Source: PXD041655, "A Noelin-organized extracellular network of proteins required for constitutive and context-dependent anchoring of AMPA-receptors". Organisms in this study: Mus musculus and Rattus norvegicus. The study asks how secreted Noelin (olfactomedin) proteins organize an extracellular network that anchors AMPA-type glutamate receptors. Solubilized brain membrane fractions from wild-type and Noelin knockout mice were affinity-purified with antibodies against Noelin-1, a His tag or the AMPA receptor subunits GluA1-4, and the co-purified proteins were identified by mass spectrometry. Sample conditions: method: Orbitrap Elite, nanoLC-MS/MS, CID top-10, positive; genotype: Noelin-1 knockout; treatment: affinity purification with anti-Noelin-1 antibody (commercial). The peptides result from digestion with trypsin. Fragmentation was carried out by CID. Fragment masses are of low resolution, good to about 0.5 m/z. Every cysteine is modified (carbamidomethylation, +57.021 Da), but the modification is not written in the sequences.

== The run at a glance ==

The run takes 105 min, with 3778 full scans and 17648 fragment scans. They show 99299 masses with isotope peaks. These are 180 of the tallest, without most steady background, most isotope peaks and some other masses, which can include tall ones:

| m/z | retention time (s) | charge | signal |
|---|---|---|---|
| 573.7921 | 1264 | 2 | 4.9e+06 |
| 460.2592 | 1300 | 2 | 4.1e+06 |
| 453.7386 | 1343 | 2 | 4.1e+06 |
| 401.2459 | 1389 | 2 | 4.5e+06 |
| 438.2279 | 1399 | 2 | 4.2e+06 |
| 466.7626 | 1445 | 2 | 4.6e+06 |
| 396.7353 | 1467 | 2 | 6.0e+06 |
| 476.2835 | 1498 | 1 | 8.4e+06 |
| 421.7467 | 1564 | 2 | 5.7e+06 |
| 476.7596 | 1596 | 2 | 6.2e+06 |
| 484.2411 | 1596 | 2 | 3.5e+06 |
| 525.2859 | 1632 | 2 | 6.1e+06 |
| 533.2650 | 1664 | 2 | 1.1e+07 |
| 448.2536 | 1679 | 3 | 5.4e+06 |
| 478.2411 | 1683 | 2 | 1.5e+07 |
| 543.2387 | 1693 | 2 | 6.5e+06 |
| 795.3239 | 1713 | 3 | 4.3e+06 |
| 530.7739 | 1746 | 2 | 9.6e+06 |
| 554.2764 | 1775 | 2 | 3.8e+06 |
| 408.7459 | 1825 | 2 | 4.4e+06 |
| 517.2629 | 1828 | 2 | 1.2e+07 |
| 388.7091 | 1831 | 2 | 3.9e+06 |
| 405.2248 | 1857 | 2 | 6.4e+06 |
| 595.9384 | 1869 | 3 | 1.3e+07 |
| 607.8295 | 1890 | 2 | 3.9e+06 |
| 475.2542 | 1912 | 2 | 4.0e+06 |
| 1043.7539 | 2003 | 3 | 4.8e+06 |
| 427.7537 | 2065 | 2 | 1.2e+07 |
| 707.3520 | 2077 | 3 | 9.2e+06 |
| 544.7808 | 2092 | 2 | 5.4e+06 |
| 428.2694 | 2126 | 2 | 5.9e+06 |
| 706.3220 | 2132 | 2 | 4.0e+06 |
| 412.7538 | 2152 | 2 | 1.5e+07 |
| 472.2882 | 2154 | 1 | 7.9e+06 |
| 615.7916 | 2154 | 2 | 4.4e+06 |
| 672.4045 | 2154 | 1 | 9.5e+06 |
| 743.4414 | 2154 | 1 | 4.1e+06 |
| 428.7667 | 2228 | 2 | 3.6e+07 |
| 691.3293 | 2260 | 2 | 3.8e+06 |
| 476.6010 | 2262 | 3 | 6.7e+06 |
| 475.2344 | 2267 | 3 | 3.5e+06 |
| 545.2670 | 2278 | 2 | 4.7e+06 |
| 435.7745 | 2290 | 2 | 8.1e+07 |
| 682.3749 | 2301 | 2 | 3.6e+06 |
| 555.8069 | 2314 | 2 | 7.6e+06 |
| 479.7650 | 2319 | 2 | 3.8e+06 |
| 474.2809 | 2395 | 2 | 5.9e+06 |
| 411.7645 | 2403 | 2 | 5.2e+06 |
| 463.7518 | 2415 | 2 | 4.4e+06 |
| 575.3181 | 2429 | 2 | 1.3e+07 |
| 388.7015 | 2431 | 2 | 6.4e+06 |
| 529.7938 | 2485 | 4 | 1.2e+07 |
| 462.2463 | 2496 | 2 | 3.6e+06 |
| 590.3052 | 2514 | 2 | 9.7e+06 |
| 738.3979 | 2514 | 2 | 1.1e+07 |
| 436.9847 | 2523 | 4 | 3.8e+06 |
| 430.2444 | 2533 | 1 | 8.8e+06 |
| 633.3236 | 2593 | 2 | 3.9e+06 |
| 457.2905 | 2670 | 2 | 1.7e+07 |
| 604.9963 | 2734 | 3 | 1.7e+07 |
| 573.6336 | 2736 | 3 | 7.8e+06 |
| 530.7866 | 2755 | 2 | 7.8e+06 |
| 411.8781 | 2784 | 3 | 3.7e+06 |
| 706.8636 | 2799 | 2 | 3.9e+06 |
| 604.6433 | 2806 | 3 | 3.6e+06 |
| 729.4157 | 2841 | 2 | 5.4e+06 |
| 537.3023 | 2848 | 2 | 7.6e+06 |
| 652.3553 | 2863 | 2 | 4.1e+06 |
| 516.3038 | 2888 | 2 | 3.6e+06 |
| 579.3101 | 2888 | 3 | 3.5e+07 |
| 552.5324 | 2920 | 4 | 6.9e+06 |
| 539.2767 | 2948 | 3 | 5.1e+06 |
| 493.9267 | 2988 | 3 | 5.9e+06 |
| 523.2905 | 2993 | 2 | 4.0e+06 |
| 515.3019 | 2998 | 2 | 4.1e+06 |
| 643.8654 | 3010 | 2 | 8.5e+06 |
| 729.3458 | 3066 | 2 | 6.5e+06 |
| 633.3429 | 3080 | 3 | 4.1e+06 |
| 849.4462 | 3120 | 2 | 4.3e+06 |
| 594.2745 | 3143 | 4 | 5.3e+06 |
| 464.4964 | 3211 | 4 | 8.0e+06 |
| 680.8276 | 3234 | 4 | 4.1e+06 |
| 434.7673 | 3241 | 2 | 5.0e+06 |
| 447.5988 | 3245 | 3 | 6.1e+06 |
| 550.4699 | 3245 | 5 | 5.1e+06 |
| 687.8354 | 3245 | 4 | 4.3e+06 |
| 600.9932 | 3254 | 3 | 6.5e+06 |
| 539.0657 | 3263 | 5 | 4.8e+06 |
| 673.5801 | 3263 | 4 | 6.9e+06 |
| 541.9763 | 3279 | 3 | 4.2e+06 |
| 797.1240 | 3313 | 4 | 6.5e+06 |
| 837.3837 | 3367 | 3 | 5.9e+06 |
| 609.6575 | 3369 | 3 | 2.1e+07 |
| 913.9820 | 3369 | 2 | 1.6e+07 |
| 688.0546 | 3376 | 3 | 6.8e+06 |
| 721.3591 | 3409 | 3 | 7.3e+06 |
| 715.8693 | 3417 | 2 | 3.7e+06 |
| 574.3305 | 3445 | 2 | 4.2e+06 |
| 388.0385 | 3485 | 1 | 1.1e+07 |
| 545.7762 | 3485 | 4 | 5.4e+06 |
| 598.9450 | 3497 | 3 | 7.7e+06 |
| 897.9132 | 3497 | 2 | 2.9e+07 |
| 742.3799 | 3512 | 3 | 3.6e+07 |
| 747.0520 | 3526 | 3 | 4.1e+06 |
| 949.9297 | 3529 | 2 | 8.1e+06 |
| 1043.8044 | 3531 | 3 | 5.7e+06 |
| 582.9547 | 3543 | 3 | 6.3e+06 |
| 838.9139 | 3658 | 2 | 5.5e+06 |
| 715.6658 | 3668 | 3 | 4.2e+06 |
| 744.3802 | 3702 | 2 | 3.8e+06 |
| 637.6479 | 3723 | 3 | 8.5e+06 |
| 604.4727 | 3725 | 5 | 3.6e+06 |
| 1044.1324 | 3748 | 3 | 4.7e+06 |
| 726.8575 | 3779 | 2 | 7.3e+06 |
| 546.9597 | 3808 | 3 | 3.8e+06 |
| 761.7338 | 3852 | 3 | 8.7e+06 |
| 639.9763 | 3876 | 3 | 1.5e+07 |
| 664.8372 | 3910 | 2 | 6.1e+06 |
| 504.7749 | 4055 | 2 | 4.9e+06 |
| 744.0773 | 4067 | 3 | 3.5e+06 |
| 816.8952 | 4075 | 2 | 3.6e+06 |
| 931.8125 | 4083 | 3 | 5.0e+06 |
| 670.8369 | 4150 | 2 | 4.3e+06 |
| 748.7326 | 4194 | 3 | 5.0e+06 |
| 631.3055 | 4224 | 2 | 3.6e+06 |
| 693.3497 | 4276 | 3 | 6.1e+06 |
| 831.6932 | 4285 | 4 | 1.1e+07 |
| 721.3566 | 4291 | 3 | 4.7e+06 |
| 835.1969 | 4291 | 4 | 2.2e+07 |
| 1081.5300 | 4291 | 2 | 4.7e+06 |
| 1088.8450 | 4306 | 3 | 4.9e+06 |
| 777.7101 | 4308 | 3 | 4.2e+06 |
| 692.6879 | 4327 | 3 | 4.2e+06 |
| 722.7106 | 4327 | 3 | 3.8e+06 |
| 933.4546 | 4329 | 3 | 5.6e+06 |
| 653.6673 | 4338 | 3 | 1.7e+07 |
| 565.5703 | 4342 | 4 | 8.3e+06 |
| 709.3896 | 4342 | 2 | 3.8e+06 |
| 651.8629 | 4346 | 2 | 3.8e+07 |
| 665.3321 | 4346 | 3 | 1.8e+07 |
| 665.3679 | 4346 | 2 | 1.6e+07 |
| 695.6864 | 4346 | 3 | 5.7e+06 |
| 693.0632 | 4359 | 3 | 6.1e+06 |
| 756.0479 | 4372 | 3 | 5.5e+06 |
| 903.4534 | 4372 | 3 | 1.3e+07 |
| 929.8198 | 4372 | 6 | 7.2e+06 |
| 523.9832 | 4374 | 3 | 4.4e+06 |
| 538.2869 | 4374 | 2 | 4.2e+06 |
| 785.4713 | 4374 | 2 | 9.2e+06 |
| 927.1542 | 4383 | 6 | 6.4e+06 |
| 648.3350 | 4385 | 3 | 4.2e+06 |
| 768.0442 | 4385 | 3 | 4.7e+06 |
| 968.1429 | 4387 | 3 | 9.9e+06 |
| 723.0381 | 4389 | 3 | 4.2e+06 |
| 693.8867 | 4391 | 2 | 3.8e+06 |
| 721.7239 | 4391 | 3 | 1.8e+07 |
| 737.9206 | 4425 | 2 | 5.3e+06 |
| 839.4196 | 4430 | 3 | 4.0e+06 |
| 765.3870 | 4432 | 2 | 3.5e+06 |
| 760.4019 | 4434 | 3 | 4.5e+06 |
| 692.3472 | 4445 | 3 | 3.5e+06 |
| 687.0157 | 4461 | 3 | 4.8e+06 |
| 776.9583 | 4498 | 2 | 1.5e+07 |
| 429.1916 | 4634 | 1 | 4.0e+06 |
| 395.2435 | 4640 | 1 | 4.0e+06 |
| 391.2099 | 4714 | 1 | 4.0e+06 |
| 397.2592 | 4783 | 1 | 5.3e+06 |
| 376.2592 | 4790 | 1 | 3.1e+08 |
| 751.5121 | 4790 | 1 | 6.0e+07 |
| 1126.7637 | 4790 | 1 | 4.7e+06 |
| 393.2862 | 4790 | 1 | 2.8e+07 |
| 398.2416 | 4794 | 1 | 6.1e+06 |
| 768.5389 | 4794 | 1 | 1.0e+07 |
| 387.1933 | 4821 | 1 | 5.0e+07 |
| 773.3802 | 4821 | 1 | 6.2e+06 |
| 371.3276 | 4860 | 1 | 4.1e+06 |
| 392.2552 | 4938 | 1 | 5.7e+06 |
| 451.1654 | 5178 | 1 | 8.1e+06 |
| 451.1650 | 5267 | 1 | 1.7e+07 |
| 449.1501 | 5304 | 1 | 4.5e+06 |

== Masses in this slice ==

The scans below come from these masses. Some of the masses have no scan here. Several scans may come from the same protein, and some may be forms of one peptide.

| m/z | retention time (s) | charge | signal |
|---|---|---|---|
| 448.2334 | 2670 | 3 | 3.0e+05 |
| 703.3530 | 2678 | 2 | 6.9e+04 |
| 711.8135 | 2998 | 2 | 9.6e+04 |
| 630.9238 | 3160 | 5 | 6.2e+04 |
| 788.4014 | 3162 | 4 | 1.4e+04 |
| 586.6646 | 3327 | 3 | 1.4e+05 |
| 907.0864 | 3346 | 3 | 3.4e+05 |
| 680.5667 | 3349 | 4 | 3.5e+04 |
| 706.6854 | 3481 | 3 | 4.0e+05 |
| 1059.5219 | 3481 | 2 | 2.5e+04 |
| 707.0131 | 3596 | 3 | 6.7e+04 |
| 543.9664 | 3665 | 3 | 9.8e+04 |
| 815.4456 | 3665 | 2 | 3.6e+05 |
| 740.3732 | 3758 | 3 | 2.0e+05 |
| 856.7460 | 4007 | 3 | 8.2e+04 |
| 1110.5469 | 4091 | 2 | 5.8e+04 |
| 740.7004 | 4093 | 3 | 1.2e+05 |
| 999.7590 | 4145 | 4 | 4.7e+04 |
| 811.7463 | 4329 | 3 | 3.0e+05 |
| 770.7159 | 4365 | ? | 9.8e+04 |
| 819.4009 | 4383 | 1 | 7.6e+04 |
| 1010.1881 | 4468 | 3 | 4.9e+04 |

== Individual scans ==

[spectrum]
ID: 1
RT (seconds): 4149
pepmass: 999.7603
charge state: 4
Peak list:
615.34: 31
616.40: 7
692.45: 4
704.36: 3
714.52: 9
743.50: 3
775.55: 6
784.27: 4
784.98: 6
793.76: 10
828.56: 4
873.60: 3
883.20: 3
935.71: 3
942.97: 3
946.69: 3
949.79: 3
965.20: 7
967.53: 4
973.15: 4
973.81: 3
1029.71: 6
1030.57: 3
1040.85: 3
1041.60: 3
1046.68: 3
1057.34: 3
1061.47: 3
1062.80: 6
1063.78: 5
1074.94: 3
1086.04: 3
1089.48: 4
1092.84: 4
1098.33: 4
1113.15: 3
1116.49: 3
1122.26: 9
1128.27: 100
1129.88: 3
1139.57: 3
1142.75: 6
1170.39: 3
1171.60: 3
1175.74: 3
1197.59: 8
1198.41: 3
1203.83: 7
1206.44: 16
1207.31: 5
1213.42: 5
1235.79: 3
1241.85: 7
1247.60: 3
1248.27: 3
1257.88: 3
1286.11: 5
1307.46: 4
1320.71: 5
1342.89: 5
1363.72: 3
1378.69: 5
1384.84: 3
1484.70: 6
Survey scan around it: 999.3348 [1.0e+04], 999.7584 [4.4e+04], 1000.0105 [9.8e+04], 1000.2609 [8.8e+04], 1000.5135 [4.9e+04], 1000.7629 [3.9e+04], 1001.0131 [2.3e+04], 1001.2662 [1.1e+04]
Assignment: SQIHAPAPAPNDLATTPESVQLQDSWVLNSNVPLETR [strong]
Ions assigned:
| m/z | ion |
|---|---|
| 1128.27 | b32^3 |
| 615.34 | y5 |
| 1206.44 | y21^2 |
| 793.76 | b16^2 |
| 714.52 | y6 |
| 1029.71 | y9 |
| 1142.75 | y10 |
| 1342.89 | y24^2 |
| 1307.46 | y23^2 |
| 828.56 | y7 |
| 873.60 | b9 |
| 1030.57 | y9 13C |

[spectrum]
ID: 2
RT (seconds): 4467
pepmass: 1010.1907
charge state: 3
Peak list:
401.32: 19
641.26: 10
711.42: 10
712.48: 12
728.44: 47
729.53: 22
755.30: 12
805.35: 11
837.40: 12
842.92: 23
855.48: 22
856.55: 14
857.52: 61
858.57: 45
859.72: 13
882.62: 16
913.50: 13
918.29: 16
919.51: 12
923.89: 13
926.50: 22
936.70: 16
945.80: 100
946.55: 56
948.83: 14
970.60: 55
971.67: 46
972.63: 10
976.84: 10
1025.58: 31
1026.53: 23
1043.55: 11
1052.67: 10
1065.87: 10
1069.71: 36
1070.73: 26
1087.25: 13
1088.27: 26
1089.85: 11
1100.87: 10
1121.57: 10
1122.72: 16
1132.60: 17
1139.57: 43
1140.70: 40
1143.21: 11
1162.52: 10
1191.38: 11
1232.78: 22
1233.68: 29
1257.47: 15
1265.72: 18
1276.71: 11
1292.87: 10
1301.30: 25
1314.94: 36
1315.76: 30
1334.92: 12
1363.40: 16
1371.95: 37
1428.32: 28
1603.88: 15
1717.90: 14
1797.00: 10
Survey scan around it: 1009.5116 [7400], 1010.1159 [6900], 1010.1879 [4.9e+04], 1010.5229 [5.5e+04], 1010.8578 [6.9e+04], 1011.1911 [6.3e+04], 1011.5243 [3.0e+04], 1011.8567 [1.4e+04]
Assignment: LEWPTDLAVNPMDNSLYVLENNVILR [strong]
Ions assigned:
| m/z | ion |
|---|---|
| 945.80 | y16^2 |
| 857.52 | y7 |
| 970.60 | y8 |
| 728.44 | y6 |
| 1139.57 | b10 |
| 1314.94 | b23^2 |
| 1069.71 | y9 |
| 1025.58 | b9 |
| 1070.73 | y9 13C |
| 1026.53 | b9 13C |
| 1232.78 | y10 |
| 855.48 | b7 |
| 729.53 | y6 13C |
| 926.50 | b8 |
| 401.32 | y3 |
| 936.70 | y16-18^2 |
| 856.55 | b7 13C |
| 837.40 | b7-18 |
| 1121.57 | b10-18 |
| 711.42 | y6-17 |
| 1797.00 | b16 |

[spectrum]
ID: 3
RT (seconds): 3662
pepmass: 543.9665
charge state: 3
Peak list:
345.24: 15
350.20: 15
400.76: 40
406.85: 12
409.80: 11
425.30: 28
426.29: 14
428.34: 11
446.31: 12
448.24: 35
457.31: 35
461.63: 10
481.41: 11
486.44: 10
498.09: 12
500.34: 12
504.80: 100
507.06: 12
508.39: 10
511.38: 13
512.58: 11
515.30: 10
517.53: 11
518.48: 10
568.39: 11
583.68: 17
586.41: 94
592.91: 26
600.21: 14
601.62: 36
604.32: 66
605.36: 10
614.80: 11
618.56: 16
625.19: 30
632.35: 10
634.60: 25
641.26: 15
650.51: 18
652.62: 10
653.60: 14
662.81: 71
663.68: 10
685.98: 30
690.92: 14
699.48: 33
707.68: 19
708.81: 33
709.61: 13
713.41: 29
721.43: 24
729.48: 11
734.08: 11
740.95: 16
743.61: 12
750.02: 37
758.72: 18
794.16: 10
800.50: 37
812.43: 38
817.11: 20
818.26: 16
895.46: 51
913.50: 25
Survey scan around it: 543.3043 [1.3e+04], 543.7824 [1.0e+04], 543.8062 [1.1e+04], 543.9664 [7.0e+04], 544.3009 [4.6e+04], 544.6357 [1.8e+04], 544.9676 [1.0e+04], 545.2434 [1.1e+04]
Assignment: IGAADGDLVTLGTTIGR [very strong]
Ions assigned:
| m/z | ion |
|---|---|
| 504.80 | b11-18^2 |
| 604.32 | y6 |
| 812.43 | b9 |
| 601.62 | y12^2 |
| 448.24 | b10-18^2 |
| 457.31 | b10^2 |
| 713.41 | b8 |
| 592.91 | b13^2 or y12-18^2 |
| 913.50 | b10 |
| 345.24 | y3 |
| 600.21 | b7 |
| 446.31 | y4 |
| 406.85 | b9^2 |
| 409.80 | y8^2 |
| 428.34 | b5 or y4-18 |
| 605.36 | y6 13C |

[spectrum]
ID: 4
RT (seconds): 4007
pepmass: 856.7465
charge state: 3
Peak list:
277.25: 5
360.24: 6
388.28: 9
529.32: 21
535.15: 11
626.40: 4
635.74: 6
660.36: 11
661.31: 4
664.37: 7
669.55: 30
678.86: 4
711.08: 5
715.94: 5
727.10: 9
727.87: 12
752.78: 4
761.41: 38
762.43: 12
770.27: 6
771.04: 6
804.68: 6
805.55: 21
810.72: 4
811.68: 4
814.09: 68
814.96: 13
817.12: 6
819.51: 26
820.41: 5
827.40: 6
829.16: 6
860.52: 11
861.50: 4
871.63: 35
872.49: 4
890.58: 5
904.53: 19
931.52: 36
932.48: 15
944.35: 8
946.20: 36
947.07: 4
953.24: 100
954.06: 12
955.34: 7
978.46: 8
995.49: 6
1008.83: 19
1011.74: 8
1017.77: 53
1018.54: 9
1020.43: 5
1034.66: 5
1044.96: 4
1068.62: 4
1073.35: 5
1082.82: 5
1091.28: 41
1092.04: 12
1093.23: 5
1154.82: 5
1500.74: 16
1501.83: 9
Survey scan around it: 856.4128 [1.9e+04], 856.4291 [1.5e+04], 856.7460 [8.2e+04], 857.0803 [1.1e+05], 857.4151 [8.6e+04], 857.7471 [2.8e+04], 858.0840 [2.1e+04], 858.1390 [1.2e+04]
Assignment: (pyro)-QYIFEYDSSDRLHAVTMPSVAR [very strong]
Ions assigned:
| m/z | ion |
|---|---|
| 953.24 | y17^2 |
| 814.09 | y15^2 |
| 1017.77 | y18^2 |
| 1091.28 | y19^2 |
| 761.41 | y7 |
| 946.20 | b16-18^2 |
| 931.52 | y9 |
| 871.63 | y16^2 |
| 669.55 | y12^2 |
| 819.51 | b13^2 |
| 529.32 | y5 |
| 904.53 | b15^2 |
| 1500.74 | b12 |
| 932.48 | y9 13C |
| 762.43 | y7 13C |
| 727.87 | y19^3 |
| 660.36 | y6 |
| 535.15 | b4 or y10^2 |
| 860.52 | y8 |
| 388.28 | b3 |
| 1501.83 | b12 13C |
| 727.10 | y13^2 |
| 1011.74 | b17-18^2 |
| 664.37 | b5 |
| 770.27 | y14^2 |
| 827.40 | b6 |
| 360.24 | a3 |
| 1020.43 | b17^2 |
| 861.50 | y8 13C |
| 1068.62 | y10 |
| 661.31 | y6 13C |

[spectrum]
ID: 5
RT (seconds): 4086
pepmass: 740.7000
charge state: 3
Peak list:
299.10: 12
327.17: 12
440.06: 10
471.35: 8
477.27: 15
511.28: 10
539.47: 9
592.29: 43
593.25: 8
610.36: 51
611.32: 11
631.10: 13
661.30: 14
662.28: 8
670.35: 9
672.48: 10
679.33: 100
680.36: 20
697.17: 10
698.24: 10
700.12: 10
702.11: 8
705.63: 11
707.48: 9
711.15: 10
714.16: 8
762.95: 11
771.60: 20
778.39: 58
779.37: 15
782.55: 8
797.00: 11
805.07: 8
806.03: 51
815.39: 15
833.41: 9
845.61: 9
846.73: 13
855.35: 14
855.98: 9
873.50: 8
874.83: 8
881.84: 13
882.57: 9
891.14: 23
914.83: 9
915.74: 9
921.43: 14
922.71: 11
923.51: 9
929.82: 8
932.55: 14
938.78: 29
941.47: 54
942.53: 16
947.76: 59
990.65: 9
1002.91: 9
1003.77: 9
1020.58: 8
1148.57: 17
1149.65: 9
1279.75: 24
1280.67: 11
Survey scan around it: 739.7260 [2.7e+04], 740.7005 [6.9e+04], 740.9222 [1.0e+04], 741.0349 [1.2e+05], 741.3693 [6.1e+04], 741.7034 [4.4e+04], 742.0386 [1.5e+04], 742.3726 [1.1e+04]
Assignment: YYLAVDPVTGSLYVSDTNSR [very strong]
Ions assigned:
| m/z | ion |
|---|---|
| 679.33 | y6 |
| 947.76 | y18^2 |
| 778.39 | y7 |
| 941.47 | y8 |
| 610.36 | b5 |
| 806.03 | y15^2 |
| 592.29 | y5 |
| 1279.75 | b12 |
| 891.14 | y17^2 |
| 771.60 | b14^2 |
| 680.36 | y6 13C |
| 1148.57 | b11-18 |
| 942.53 | y8 13C |
| 779.37 | y7 13C |
| 477.27 | y4 |
| 855.35 | y16^2 |
| 661.30 | y6-18 |
| 921.43 | b8 |
| 299.10 | a2 |
| 327.17 | b2 |
| 611.32 | b5 13C |
| 1280.67 | b12 13C |
| 700.12 | y13^2 |
| 511.28 | b4 |
| 1149.65 | b11-18 13C |
| 593.25 | y5 13C |
| 471.35 | y8^2 |

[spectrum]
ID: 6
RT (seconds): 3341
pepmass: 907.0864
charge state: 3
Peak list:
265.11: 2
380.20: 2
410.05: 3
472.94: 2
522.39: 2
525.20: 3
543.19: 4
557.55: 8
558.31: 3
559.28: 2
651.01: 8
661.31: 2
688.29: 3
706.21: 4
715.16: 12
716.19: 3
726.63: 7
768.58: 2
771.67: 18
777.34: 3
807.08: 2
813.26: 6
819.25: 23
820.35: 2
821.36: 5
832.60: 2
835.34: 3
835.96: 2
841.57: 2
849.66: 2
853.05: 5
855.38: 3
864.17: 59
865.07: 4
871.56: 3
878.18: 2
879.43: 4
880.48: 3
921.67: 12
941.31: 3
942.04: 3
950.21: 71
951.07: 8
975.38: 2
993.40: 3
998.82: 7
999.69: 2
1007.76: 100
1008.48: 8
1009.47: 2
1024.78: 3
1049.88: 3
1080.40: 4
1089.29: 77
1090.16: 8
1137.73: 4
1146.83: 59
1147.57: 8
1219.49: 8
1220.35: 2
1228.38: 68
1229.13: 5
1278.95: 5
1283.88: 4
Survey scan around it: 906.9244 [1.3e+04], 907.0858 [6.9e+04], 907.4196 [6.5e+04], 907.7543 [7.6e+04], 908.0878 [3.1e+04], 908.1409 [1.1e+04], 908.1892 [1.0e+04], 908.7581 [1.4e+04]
Assignment: YTYDYDGDGQLQSVAVNDRPTWR [very strong]
Ions assigned:
| m/z | ion |
|---|---|
| 1007.76 | y18^2 |
| 1089.29 | y19^2 |
| 950.21 | y17^2 |
| 1228.38 | y21^2 |
| 1146.83 | y20^2 |
| 864.17 | y15^2 |
| 819.25 | y21^3 |
| 771.67 | y13^2 |
| 715.16 | y12^2 or y5 |
| 921.67 | y16^2 |
| 557.55 | y14^3 |
| 651.01 | y11^2 |
| 821.36 | b6 |
| 706.21 | b5 |
| 543.19 | b4 |
| 525.20 | b4-18 |
| 993.40 | b8 |
| 688.29 | b5-18 |
| 265.11 | b2 |
| 522.39 | y8^2 |

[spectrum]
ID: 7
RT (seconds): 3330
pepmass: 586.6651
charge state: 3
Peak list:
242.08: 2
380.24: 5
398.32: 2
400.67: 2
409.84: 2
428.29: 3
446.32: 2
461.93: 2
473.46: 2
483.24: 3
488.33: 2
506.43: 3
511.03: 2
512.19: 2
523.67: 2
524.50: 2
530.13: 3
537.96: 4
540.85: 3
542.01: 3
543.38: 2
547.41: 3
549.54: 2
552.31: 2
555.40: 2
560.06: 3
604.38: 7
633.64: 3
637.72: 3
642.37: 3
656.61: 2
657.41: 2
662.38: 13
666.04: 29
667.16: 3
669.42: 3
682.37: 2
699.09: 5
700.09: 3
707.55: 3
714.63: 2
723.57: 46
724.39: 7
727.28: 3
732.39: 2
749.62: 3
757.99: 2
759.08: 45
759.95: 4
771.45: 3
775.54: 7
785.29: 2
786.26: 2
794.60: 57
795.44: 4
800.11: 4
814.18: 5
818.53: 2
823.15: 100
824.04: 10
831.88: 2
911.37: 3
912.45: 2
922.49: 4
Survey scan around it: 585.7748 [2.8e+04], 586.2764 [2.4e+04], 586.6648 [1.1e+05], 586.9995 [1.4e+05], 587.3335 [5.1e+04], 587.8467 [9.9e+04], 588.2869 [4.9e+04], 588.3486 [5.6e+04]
Relative to scan 3, this peptide measures about 128.10 Da heavier. Shifted by that mass, divided by the ion's charge: that scan's y3 to 473.46 (y4 here), y6 to 732.39 (y7 here), y12^2 to 666.04 (y13^2 here).
Assignment: IGAADGDLVTLGTTIGRK [very strong]
Ions assigned:
| m/z | ion |
|---|---|
| 823.15 | y17^2 |
| 794.60 | y16^2 |
| 723.57 | y14^2 |
| 759.08 | y15^2 |
| 666.04 | y13^2 |
| 428.29 | b5 |
| 732.39 | y7 |
| 473.46 | y4 |
| 242.08 | b3 |

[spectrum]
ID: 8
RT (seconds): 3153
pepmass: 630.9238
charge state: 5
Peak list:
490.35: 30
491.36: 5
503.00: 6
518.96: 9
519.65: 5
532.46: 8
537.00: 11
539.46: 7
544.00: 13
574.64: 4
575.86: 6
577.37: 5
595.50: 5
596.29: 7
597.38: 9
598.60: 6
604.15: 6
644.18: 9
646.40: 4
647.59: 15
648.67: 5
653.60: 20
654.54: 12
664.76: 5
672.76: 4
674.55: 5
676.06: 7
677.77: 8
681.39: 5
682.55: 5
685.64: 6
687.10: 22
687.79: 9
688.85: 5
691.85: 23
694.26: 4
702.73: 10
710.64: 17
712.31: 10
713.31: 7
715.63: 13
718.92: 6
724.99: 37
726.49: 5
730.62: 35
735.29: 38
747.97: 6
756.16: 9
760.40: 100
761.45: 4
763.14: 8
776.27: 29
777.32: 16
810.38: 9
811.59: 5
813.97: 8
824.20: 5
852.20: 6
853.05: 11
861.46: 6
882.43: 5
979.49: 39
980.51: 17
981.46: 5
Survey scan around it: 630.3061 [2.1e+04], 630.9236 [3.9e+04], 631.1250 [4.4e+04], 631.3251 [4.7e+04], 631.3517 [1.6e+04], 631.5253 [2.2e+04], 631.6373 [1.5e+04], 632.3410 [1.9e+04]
Assignment: ITENHQVSIIAGRPMHCQVPGIDYSLSK [very strong]
Ions assigned:
| m/z | ion |
|---|---|
| 979.49 | y9 |
| 724.99 | b19^3 |
| 490.35 | y9^2 |
| 776.27 | b21^3 |
| 691.85 | b18^3 |
| 980.51 | y9 13C |
| 710.64 | b13^2 or y19^3 |
| 853.05 | y23^3 |
| 712.31 | y6 |
| 810.38 | y22^3 |
| 597.38 | y5 |
| 882.43 | y8 |

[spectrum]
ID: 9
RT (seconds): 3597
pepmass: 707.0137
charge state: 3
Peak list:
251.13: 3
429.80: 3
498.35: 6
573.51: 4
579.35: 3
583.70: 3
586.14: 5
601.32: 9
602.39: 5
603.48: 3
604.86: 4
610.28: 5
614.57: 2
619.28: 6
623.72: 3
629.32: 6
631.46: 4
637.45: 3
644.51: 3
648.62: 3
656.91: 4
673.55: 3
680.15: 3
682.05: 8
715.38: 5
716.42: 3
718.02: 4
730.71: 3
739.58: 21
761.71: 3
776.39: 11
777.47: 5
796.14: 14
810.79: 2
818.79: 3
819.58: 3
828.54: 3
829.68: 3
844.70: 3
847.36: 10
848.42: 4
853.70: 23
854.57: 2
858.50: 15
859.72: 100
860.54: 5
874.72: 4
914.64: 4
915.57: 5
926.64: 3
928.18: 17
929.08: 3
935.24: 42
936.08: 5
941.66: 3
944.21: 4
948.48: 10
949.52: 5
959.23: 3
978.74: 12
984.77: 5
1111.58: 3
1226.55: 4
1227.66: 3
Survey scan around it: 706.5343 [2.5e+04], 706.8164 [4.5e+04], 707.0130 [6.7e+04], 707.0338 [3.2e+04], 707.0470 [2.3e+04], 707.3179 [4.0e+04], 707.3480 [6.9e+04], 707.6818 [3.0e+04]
Assignment: YSYDLN(deam)GNLHLLNPGNSAR [moderate]; else YSYDLNGN(deam)LHLLNPGNSAR [very weak]
Ions assigned for the first candidate:
| m/z | ion |
|---|---|
| 935.24 | y17^2 |
| 853.70 | y16^2 |
| 739.58 | y14^2 |
| 928.18 | b8 |
| 796.14 | y15^2 |
| 978.74 | y18^2 |
| 601.32 | y6 |
| 682.05 | y13^2 |
| 715.38 | y7 |
| 602.39 | y6 13C |
| 941.66 | y9 |
| 929.08 | b8 13C |
| 251.13 | b2 |

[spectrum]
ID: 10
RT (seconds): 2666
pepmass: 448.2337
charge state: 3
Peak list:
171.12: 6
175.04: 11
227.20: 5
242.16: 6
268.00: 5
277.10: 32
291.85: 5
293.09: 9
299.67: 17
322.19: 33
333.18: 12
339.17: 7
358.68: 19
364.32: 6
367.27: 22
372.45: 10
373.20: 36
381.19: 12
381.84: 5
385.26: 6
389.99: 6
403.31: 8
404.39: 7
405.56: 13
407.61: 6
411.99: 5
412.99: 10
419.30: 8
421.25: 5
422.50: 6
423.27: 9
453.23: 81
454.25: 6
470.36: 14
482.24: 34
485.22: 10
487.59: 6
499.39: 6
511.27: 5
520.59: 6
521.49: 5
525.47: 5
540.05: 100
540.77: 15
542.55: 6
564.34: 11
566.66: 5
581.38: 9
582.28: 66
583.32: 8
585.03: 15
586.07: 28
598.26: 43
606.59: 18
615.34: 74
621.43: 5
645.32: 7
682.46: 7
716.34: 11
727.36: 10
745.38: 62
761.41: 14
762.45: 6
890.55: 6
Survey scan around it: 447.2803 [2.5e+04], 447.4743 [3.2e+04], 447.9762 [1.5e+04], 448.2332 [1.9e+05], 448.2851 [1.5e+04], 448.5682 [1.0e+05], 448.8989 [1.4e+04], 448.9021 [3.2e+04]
Assignment: IKEVQYEMFR [very strong]
Ions assigned:
| m/z | ion |
|---|---|
| 453.23 | y3 |
| 615.34 | y9^2 |
| 582.28 | y4 |
| 745.38 | y5 |
| 598.26 | b5 |
| 373.20 | y5^2 |
| 322.19 | y2 |
| 299.67 | b5^2 |
| 585.03 | b9^2 |
| 761.41 | b6 |
| 470.36 | b4 |
| 381.19 | b6^2 |
| 564.34 | y4-18 |
| 175.04 | y1 |
| 727.36 | y5-18 |
| 372.45 | b6-18^2 |
| 581.38 | b5-17 |
| 583.32 | y4 13C |
| 242.16 | b2 |
| 890.55 | b7 |
| 762.45 | b6 13C |
| 454.25 | y3 13C |
| 511.27 | b8^2 |

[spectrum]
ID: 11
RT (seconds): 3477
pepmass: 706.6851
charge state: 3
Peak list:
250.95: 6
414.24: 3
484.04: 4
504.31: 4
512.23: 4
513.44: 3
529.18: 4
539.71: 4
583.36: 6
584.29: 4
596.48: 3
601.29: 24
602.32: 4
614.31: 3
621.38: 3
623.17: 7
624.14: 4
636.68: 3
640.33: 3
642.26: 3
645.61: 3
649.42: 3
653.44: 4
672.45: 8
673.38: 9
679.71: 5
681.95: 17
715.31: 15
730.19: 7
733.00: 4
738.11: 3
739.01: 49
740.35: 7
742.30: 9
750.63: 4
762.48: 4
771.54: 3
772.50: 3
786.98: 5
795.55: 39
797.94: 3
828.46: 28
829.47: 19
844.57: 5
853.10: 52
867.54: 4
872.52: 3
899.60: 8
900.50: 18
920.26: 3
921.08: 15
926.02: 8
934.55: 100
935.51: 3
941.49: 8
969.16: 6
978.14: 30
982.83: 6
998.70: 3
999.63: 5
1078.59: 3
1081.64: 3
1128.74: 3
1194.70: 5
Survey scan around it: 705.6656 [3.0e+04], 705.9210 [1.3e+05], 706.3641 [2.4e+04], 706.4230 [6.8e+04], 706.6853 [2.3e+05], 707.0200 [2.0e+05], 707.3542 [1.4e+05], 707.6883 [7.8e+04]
Assignment: YSYDLNGNLHLLNPGNSAR [very strong]
Ions assigned:
| m/z | ion |
|---|---|
| 934.55 | y17^2 |
| 853.10 | y16^2 |
| 739.01 | y14^2 |
| 795.55 | y15^2 |
| 978.14 | y18^2 |
| 828.46 | y8 |
| 601.29 | y6 |
| 681.95 | y13^2 |
| 715.31 | y7 |
| 941.49 | y9 |
| 583.36 | y6-18 |
| 539.71 | y10^2 |
| 529.18 | b4 |
| 602.32 | y6 13C |
| 504.31 | y5 |
| 653.44 | y12^2 |
| 614.31 | a5 |
| 414.24 | b3 |
| 642.26 | b5 |
| 596.48 | y11^2 |
| 1078.59 | y10 |

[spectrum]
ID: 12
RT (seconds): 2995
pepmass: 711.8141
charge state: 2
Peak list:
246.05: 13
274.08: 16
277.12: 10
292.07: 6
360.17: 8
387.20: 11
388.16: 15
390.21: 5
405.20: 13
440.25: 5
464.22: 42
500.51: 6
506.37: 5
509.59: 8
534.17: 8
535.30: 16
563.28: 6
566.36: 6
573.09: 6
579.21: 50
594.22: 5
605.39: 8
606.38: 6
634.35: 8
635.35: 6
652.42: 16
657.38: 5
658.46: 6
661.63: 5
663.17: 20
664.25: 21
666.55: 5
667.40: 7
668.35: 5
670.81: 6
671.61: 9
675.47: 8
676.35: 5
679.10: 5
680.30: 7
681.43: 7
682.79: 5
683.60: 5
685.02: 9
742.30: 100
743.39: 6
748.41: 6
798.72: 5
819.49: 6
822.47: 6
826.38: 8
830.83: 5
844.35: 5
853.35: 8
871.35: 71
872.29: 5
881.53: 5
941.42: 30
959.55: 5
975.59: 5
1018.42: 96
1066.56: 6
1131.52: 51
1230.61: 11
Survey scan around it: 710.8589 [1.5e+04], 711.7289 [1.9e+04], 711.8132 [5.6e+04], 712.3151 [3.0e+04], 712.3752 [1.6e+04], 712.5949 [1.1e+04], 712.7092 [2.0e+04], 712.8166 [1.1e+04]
Assignment: QYIFEYDSSDR [very strong]
Ions assigned:
| m/z | ion |
|---|---|
| 742.30 | y6 |
| 1018.42 | y8 |
| 871.35 | y7 |
| 1131.52 | y9 |
| 579.21 | y5 |
| 464.22 | y4 |
| 941.42 | b7-18 |
| 664.25 | b5-17 |
| 274.08 | b2-18 |
| 535.30 | b4-17 |
| 388.16 | b3-17 |
| 405.20 | b3 |
| 1230.61 | b10-18 |
| 387.20 | b3-18 |
| 853.35 | y7-18 |
| 826.38 | b6-18 |
| 534.17 | b4-18 |
| 360.17 | y3-17 |
| 681.43 | b5 |
| 566.36 | y9^2 |
| 292.07 | b2 |
| 743.39 | y6 13C |
| 959.55 | b7 |
| 844.35 | b6 |
| 872.29 | y7 13C |

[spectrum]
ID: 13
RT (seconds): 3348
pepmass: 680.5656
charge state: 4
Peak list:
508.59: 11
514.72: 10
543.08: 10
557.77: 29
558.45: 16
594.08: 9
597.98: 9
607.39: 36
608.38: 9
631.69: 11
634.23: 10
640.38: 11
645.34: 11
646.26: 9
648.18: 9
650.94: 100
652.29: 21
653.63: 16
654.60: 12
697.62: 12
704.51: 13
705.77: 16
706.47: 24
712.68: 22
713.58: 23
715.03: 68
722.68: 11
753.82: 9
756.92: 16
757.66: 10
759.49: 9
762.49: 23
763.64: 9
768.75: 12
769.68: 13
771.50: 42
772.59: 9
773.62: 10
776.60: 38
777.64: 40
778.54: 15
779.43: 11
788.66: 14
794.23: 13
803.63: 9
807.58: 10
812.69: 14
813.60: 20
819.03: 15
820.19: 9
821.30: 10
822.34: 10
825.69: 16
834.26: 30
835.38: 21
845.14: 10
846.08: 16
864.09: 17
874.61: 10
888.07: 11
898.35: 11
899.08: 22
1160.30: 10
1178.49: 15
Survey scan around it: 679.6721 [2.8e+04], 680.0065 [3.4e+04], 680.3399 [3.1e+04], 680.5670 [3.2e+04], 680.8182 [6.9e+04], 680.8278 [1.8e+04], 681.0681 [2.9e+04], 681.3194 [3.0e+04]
The same neutral mass as scan 6, at another charge and at about the same time. Shared peaks include scan 6's b6, y11^2, y13^2 and y15^2.
Assignment: YTYDYDGDGQLQSVAVNDRPTWR [very strong]
Ions assigned:
| m/z | ion |
|---|---|
| 650.94 | y11^2 |
| 715.03 | y12^2 |
| 771.50 | y13^2 |
| 607.39 | y10^2 |
| 864.09 | y15^2 |
| 1178.49 | b10 |
| 821.30 | b6 |
| 753.82 | b13^2 |
| 803.63 | b14^2 |

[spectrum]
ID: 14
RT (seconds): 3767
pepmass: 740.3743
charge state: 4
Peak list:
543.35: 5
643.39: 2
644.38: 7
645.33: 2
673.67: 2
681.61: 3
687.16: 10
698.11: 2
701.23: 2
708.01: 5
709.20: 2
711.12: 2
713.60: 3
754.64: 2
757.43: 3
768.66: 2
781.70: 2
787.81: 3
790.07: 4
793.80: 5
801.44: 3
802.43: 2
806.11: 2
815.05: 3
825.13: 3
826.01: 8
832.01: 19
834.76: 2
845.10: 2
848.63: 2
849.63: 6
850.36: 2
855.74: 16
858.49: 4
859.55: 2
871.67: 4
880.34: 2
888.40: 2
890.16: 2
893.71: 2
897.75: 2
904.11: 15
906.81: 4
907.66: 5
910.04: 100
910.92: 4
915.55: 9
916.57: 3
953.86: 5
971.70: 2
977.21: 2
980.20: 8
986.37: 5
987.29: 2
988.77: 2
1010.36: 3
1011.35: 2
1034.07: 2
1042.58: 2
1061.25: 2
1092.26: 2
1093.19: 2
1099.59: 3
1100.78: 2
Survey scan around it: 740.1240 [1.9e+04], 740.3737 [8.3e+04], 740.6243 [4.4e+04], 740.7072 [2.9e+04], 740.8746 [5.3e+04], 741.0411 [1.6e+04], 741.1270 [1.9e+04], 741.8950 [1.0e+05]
Assignment: VMYAN(deam)GMAVSFHSEPHVLAGTITPTIGR at M+1 [moderate]; else VM(ox)YANGMGVSFHSEPHVLAGTLTPTIGR [very weak]
Ions assigned for the first candidate:
| m/z | ion |
|---|---|
| 910.04 | y26^3 |
| 832.01 | y24^3 |
| 855.74 | y25^3 |
| 915.55 | y9 |
| 644.38 | y6 |
| 543.35 | y5 |
| 858.49 | y8 |
| 757.43 | y7 |
| 916.57 | y9 13C |
| 1099.59 | y11 |
| 645.33 | y6 13C |
| 859.55 | y8 13C |

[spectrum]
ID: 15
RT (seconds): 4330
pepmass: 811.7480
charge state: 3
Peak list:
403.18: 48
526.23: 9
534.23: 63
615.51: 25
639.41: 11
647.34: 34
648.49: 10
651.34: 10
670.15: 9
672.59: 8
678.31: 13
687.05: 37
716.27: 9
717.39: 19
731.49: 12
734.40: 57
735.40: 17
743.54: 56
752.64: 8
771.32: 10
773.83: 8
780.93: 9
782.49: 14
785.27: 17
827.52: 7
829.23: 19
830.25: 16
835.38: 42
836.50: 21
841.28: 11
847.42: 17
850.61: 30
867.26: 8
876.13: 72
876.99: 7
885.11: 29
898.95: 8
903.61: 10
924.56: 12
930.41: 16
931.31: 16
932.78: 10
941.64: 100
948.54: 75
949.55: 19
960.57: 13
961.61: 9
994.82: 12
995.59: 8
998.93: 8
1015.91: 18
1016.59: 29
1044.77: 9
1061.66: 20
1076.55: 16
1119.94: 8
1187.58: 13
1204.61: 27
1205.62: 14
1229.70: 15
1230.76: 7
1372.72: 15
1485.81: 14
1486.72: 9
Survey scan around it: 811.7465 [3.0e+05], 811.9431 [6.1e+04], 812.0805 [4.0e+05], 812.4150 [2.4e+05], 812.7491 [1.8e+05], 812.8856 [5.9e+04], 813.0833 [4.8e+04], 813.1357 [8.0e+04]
Assignment: GTGENQFLTQQPAIITSIMGNGR [very strong]
Ions assigned:
| m/z | ion |
|---|---|
| 941.64 | b18-18^2 |
| 948.54 | y9 |
| 534.23 | y5 |
| 734.40 | y7 |
| 743.54 | y14^2 or b14^2 |
| 403.18 | y4 |
| 835.38 | y8 |
| 687.05 | b13^2 |
| 647.34 | y6 |
| 850.61 | y16^2 or b16^2 |
| 885.11 | b17-18^2 |
| 1204.61 | b11 |
| 615.51 | y12^2 |
| 836.50 | y8 13C |
| 1061.66 | y10 |
| 949.55 | y9 13C |
| 717.39 | y7-17 or b7-17 |
| 1015.91 | b19^2 |
| 735.40 | y7 13C |
| 847.42 | b8 |
| 1076.55 | b10 |
| 1229.70 | y12 |
| 1372.72 | b13 |
| 1205.62 | b11 13C |
| 1485.81 | y14 or b14 |
| 1187.58 | b11-17 |
| 651.34 | b12^2 |
| 648.49 | y6 13C |
| 1044.77 | b20^2 |
| 1230.76 | y12 13C |

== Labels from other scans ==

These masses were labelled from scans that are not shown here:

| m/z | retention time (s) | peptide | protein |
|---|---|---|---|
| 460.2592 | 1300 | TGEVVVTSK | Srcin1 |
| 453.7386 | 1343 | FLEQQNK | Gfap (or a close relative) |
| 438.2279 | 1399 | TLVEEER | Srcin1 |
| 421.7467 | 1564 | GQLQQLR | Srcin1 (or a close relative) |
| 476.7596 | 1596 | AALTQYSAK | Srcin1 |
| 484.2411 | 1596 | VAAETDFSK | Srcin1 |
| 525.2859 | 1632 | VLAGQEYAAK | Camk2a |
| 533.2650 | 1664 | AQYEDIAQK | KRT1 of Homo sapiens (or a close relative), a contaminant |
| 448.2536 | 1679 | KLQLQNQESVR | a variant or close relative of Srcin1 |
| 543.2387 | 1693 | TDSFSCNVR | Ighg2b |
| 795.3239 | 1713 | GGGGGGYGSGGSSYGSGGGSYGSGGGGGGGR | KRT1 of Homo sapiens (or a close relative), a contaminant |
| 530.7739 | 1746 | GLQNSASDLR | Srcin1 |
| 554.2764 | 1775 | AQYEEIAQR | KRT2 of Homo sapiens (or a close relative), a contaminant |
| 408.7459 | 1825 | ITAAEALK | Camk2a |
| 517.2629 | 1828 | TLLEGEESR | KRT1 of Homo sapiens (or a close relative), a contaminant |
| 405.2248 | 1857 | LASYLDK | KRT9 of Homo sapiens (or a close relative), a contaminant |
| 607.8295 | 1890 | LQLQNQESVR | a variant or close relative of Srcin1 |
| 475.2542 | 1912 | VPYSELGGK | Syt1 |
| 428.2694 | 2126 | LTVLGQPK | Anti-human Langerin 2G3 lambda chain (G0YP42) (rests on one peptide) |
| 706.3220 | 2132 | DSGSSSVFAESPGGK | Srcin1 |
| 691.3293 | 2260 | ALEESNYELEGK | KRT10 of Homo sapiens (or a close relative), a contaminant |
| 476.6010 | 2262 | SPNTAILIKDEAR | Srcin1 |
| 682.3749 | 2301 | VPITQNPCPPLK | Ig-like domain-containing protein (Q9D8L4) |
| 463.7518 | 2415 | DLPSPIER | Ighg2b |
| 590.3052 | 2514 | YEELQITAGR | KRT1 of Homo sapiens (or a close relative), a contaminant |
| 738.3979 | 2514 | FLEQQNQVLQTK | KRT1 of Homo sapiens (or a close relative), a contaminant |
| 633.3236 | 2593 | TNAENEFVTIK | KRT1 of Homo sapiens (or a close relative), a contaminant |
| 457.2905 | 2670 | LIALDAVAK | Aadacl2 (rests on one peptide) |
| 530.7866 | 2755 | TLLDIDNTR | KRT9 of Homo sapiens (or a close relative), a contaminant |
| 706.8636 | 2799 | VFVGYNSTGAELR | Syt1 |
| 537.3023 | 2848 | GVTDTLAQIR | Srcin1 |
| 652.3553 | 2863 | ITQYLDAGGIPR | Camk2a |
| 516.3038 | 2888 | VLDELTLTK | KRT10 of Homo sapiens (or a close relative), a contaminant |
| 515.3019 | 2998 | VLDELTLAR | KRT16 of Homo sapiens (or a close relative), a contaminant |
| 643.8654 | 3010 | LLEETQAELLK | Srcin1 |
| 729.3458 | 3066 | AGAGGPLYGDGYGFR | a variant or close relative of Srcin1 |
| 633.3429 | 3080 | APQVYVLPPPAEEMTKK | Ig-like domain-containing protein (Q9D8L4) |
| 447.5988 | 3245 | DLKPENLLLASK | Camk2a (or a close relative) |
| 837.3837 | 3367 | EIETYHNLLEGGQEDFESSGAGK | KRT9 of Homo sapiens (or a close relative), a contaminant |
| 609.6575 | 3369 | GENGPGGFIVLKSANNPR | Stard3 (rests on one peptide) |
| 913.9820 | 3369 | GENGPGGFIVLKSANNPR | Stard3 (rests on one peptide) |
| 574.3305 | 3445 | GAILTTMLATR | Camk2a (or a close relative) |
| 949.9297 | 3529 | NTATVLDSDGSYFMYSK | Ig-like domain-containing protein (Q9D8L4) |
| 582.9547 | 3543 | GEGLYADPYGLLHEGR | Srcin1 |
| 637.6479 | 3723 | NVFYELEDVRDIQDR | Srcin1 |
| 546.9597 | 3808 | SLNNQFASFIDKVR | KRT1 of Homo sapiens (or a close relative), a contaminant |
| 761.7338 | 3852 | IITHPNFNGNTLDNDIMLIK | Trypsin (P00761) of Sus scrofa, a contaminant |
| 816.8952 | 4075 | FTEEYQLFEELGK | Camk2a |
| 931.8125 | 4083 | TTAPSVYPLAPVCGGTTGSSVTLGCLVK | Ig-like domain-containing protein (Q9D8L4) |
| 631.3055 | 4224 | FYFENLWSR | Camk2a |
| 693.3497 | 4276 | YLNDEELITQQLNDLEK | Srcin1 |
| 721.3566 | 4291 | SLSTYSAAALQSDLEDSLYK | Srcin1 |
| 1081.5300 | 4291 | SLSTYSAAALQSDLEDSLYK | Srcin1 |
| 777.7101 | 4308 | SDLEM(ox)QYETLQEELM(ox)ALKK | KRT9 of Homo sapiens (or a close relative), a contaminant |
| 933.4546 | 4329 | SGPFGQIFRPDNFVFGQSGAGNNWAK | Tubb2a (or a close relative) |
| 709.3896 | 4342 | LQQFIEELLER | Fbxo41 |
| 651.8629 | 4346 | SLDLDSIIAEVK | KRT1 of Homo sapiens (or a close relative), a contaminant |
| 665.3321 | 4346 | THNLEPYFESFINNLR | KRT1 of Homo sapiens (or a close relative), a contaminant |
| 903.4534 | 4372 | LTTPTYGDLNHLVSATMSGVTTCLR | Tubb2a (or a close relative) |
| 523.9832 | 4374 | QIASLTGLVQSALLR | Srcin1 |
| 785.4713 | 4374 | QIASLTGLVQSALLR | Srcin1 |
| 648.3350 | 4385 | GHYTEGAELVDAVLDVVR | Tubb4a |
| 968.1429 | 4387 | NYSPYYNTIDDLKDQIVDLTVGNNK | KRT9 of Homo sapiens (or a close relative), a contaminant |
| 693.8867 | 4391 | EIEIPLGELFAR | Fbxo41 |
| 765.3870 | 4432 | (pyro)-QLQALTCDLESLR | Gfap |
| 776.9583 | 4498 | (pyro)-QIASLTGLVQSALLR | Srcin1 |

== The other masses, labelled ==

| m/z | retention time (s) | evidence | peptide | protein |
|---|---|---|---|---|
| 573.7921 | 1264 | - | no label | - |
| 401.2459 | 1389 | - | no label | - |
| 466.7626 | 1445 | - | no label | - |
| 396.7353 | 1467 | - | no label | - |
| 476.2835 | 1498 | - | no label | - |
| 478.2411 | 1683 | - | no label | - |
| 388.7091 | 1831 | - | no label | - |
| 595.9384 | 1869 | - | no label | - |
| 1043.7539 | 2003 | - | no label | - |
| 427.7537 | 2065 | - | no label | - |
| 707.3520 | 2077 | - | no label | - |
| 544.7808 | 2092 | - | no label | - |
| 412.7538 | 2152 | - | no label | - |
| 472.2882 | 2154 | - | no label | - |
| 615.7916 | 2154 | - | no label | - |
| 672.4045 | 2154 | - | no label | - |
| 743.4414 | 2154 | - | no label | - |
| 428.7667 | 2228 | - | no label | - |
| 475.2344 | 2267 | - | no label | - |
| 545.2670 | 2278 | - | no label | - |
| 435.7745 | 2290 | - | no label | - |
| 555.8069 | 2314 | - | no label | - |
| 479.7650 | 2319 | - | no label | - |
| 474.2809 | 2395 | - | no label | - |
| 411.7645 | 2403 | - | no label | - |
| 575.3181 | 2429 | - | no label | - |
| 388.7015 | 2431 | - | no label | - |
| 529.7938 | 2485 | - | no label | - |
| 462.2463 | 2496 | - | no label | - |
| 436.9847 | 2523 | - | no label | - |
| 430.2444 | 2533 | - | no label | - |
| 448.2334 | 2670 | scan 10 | IKEVQYEMFR | Tenm2 |
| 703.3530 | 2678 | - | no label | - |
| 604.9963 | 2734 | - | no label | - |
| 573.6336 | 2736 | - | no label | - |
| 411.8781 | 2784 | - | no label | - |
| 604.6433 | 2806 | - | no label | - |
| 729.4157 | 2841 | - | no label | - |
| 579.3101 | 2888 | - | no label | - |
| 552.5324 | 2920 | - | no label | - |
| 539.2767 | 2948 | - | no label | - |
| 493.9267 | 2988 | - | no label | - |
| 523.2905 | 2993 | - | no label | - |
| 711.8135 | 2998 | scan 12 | QYIFEYDSSDR | Tenm2 |
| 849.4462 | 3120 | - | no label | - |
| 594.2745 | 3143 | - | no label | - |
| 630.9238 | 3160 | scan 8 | ITENHQVSIIAGRPMHCQVPGIDYSLSK | Tenm2 |
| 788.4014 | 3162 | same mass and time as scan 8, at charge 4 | ITENHQVSIIAGRPMHCQVPGIDYSLSK | Tenm2 |
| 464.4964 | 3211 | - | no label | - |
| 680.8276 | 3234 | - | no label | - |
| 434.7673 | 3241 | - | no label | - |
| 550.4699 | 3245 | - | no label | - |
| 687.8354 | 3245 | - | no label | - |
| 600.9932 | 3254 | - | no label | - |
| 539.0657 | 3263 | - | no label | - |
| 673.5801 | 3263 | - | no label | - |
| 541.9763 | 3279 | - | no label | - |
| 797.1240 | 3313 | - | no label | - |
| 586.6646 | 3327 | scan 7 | IGAADGDLVTLGTTIGRK | Tenm2 |
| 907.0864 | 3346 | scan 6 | YTYDYDGDGQLQSVAVNDRPTWR | Tenm2 |
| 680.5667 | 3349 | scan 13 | YTYDYDGDGQLQSVAVNDRPTWR | Tenm2 |
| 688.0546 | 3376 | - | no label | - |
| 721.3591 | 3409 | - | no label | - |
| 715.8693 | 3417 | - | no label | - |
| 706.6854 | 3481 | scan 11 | YSYDLNGNLHLLNPGNSAR | Tenm2 |
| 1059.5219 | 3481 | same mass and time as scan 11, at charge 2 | YSYDLNGNLHLLNPGNSAR | Tenm2 |
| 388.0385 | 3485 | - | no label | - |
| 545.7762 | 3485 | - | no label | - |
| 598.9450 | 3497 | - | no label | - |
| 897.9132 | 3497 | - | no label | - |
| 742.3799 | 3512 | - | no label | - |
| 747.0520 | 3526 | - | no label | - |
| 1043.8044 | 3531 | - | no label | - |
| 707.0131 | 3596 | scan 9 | YSYDLN(deam)GNLHLLNPGNSAR (site uncertain) | Tenm2 |
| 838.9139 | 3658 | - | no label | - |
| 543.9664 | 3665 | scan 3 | IGAADGDLVTLGTTIGR | Tenm2 |
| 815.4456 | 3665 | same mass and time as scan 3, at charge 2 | IGAADGDLVTLGTTIGR | Tenm2 |
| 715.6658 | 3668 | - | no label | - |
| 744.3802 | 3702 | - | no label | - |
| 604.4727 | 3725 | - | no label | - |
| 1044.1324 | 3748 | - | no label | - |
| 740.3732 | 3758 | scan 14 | VMYAN(deam)GMAVSFHSEPHVLAGTITPTIGR at M+1 (uncertain) | Tenm2, if the peptide is right |
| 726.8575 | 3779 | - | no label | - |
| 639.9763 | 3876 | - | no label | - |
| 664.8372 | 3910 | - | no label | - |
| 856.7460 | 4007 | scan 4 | (pyro)-QYIFEYDSSDRLHAVTMPSVAR | Tenm2 |
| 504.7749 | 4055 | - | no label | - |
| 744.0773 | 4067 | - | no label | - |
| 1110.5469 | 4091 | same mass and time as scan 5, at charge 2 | YYLAVDPVTGSLYVSDTNSR | Tenm2 |
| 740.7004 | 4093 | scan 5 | YYLAVDPVTGSLYVSDTNSR | Tenm2 |
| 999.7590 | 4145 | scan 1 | SQIHAPAPAPNDLATTPESVQLQDSWVLNSNVPLETR | Tenm2 |
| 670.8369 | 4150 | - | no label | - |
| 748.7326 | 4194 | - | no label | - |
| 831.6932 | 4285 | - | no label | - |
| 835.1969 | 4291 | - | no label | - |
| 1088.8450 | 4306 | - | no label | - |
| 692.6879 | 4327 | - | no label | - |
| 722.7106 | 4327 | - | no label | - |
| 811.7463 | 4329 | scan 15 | GTGENQFLTQQPAIITSIMGNGR | Tenm2 |
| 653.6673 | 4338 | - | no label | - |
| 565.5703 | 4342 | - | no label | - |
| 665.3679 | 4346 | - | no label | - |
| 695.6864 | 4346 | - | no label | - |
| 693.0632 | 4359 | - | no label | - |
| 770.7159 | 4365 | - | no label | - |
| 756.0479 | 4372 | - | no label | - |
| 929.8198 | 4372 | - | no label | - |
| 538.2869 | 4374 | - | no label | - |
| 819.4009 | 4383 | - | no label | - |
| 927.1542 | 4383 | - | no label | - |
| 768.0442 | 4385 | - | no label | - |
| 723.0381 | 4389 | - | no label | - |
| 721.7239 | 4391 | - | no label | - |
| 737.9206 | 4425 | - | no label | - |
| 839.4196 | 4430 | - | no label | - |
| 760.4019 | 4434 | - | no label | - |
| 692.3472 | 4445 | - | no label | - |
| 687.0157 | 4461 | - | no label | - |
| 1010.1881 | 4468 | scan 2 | LEWPTDLAVNPMDNSLYVLENNVILR | Tenm2 |
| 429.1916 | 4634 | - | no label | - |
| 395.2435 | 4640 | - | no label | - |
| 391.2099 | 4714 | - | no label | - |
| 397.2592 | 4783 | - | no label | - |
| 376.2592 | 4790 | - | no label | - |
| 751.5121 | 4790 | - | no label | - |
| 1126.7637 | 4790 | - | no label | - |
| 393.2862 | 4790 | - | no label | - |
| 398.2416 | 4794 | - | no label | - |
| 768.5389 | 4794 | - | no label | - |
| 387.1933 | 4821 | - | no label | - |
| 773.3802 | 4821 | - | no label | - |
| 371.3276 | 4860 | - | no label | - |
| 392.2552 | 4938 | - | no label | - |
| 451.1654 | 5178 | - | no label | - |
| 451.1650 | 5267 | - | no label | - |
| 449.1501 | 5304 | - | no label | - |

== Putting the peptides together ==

- Scans 1, 2, 3, 4, 5, 6, 7, 8, 9, 10, 11, 12, 13 and 15: 12 peptides of Teneurin-2 (Tenm2, Q9WTS5). These scans cover residues 280-316, 1187-1209, 1279-1298, 1404-1457, 1940-1961, 2150-2159, 2191-2232 and 2614-2631 of its 2764 residues. Scan 14 may belong here too.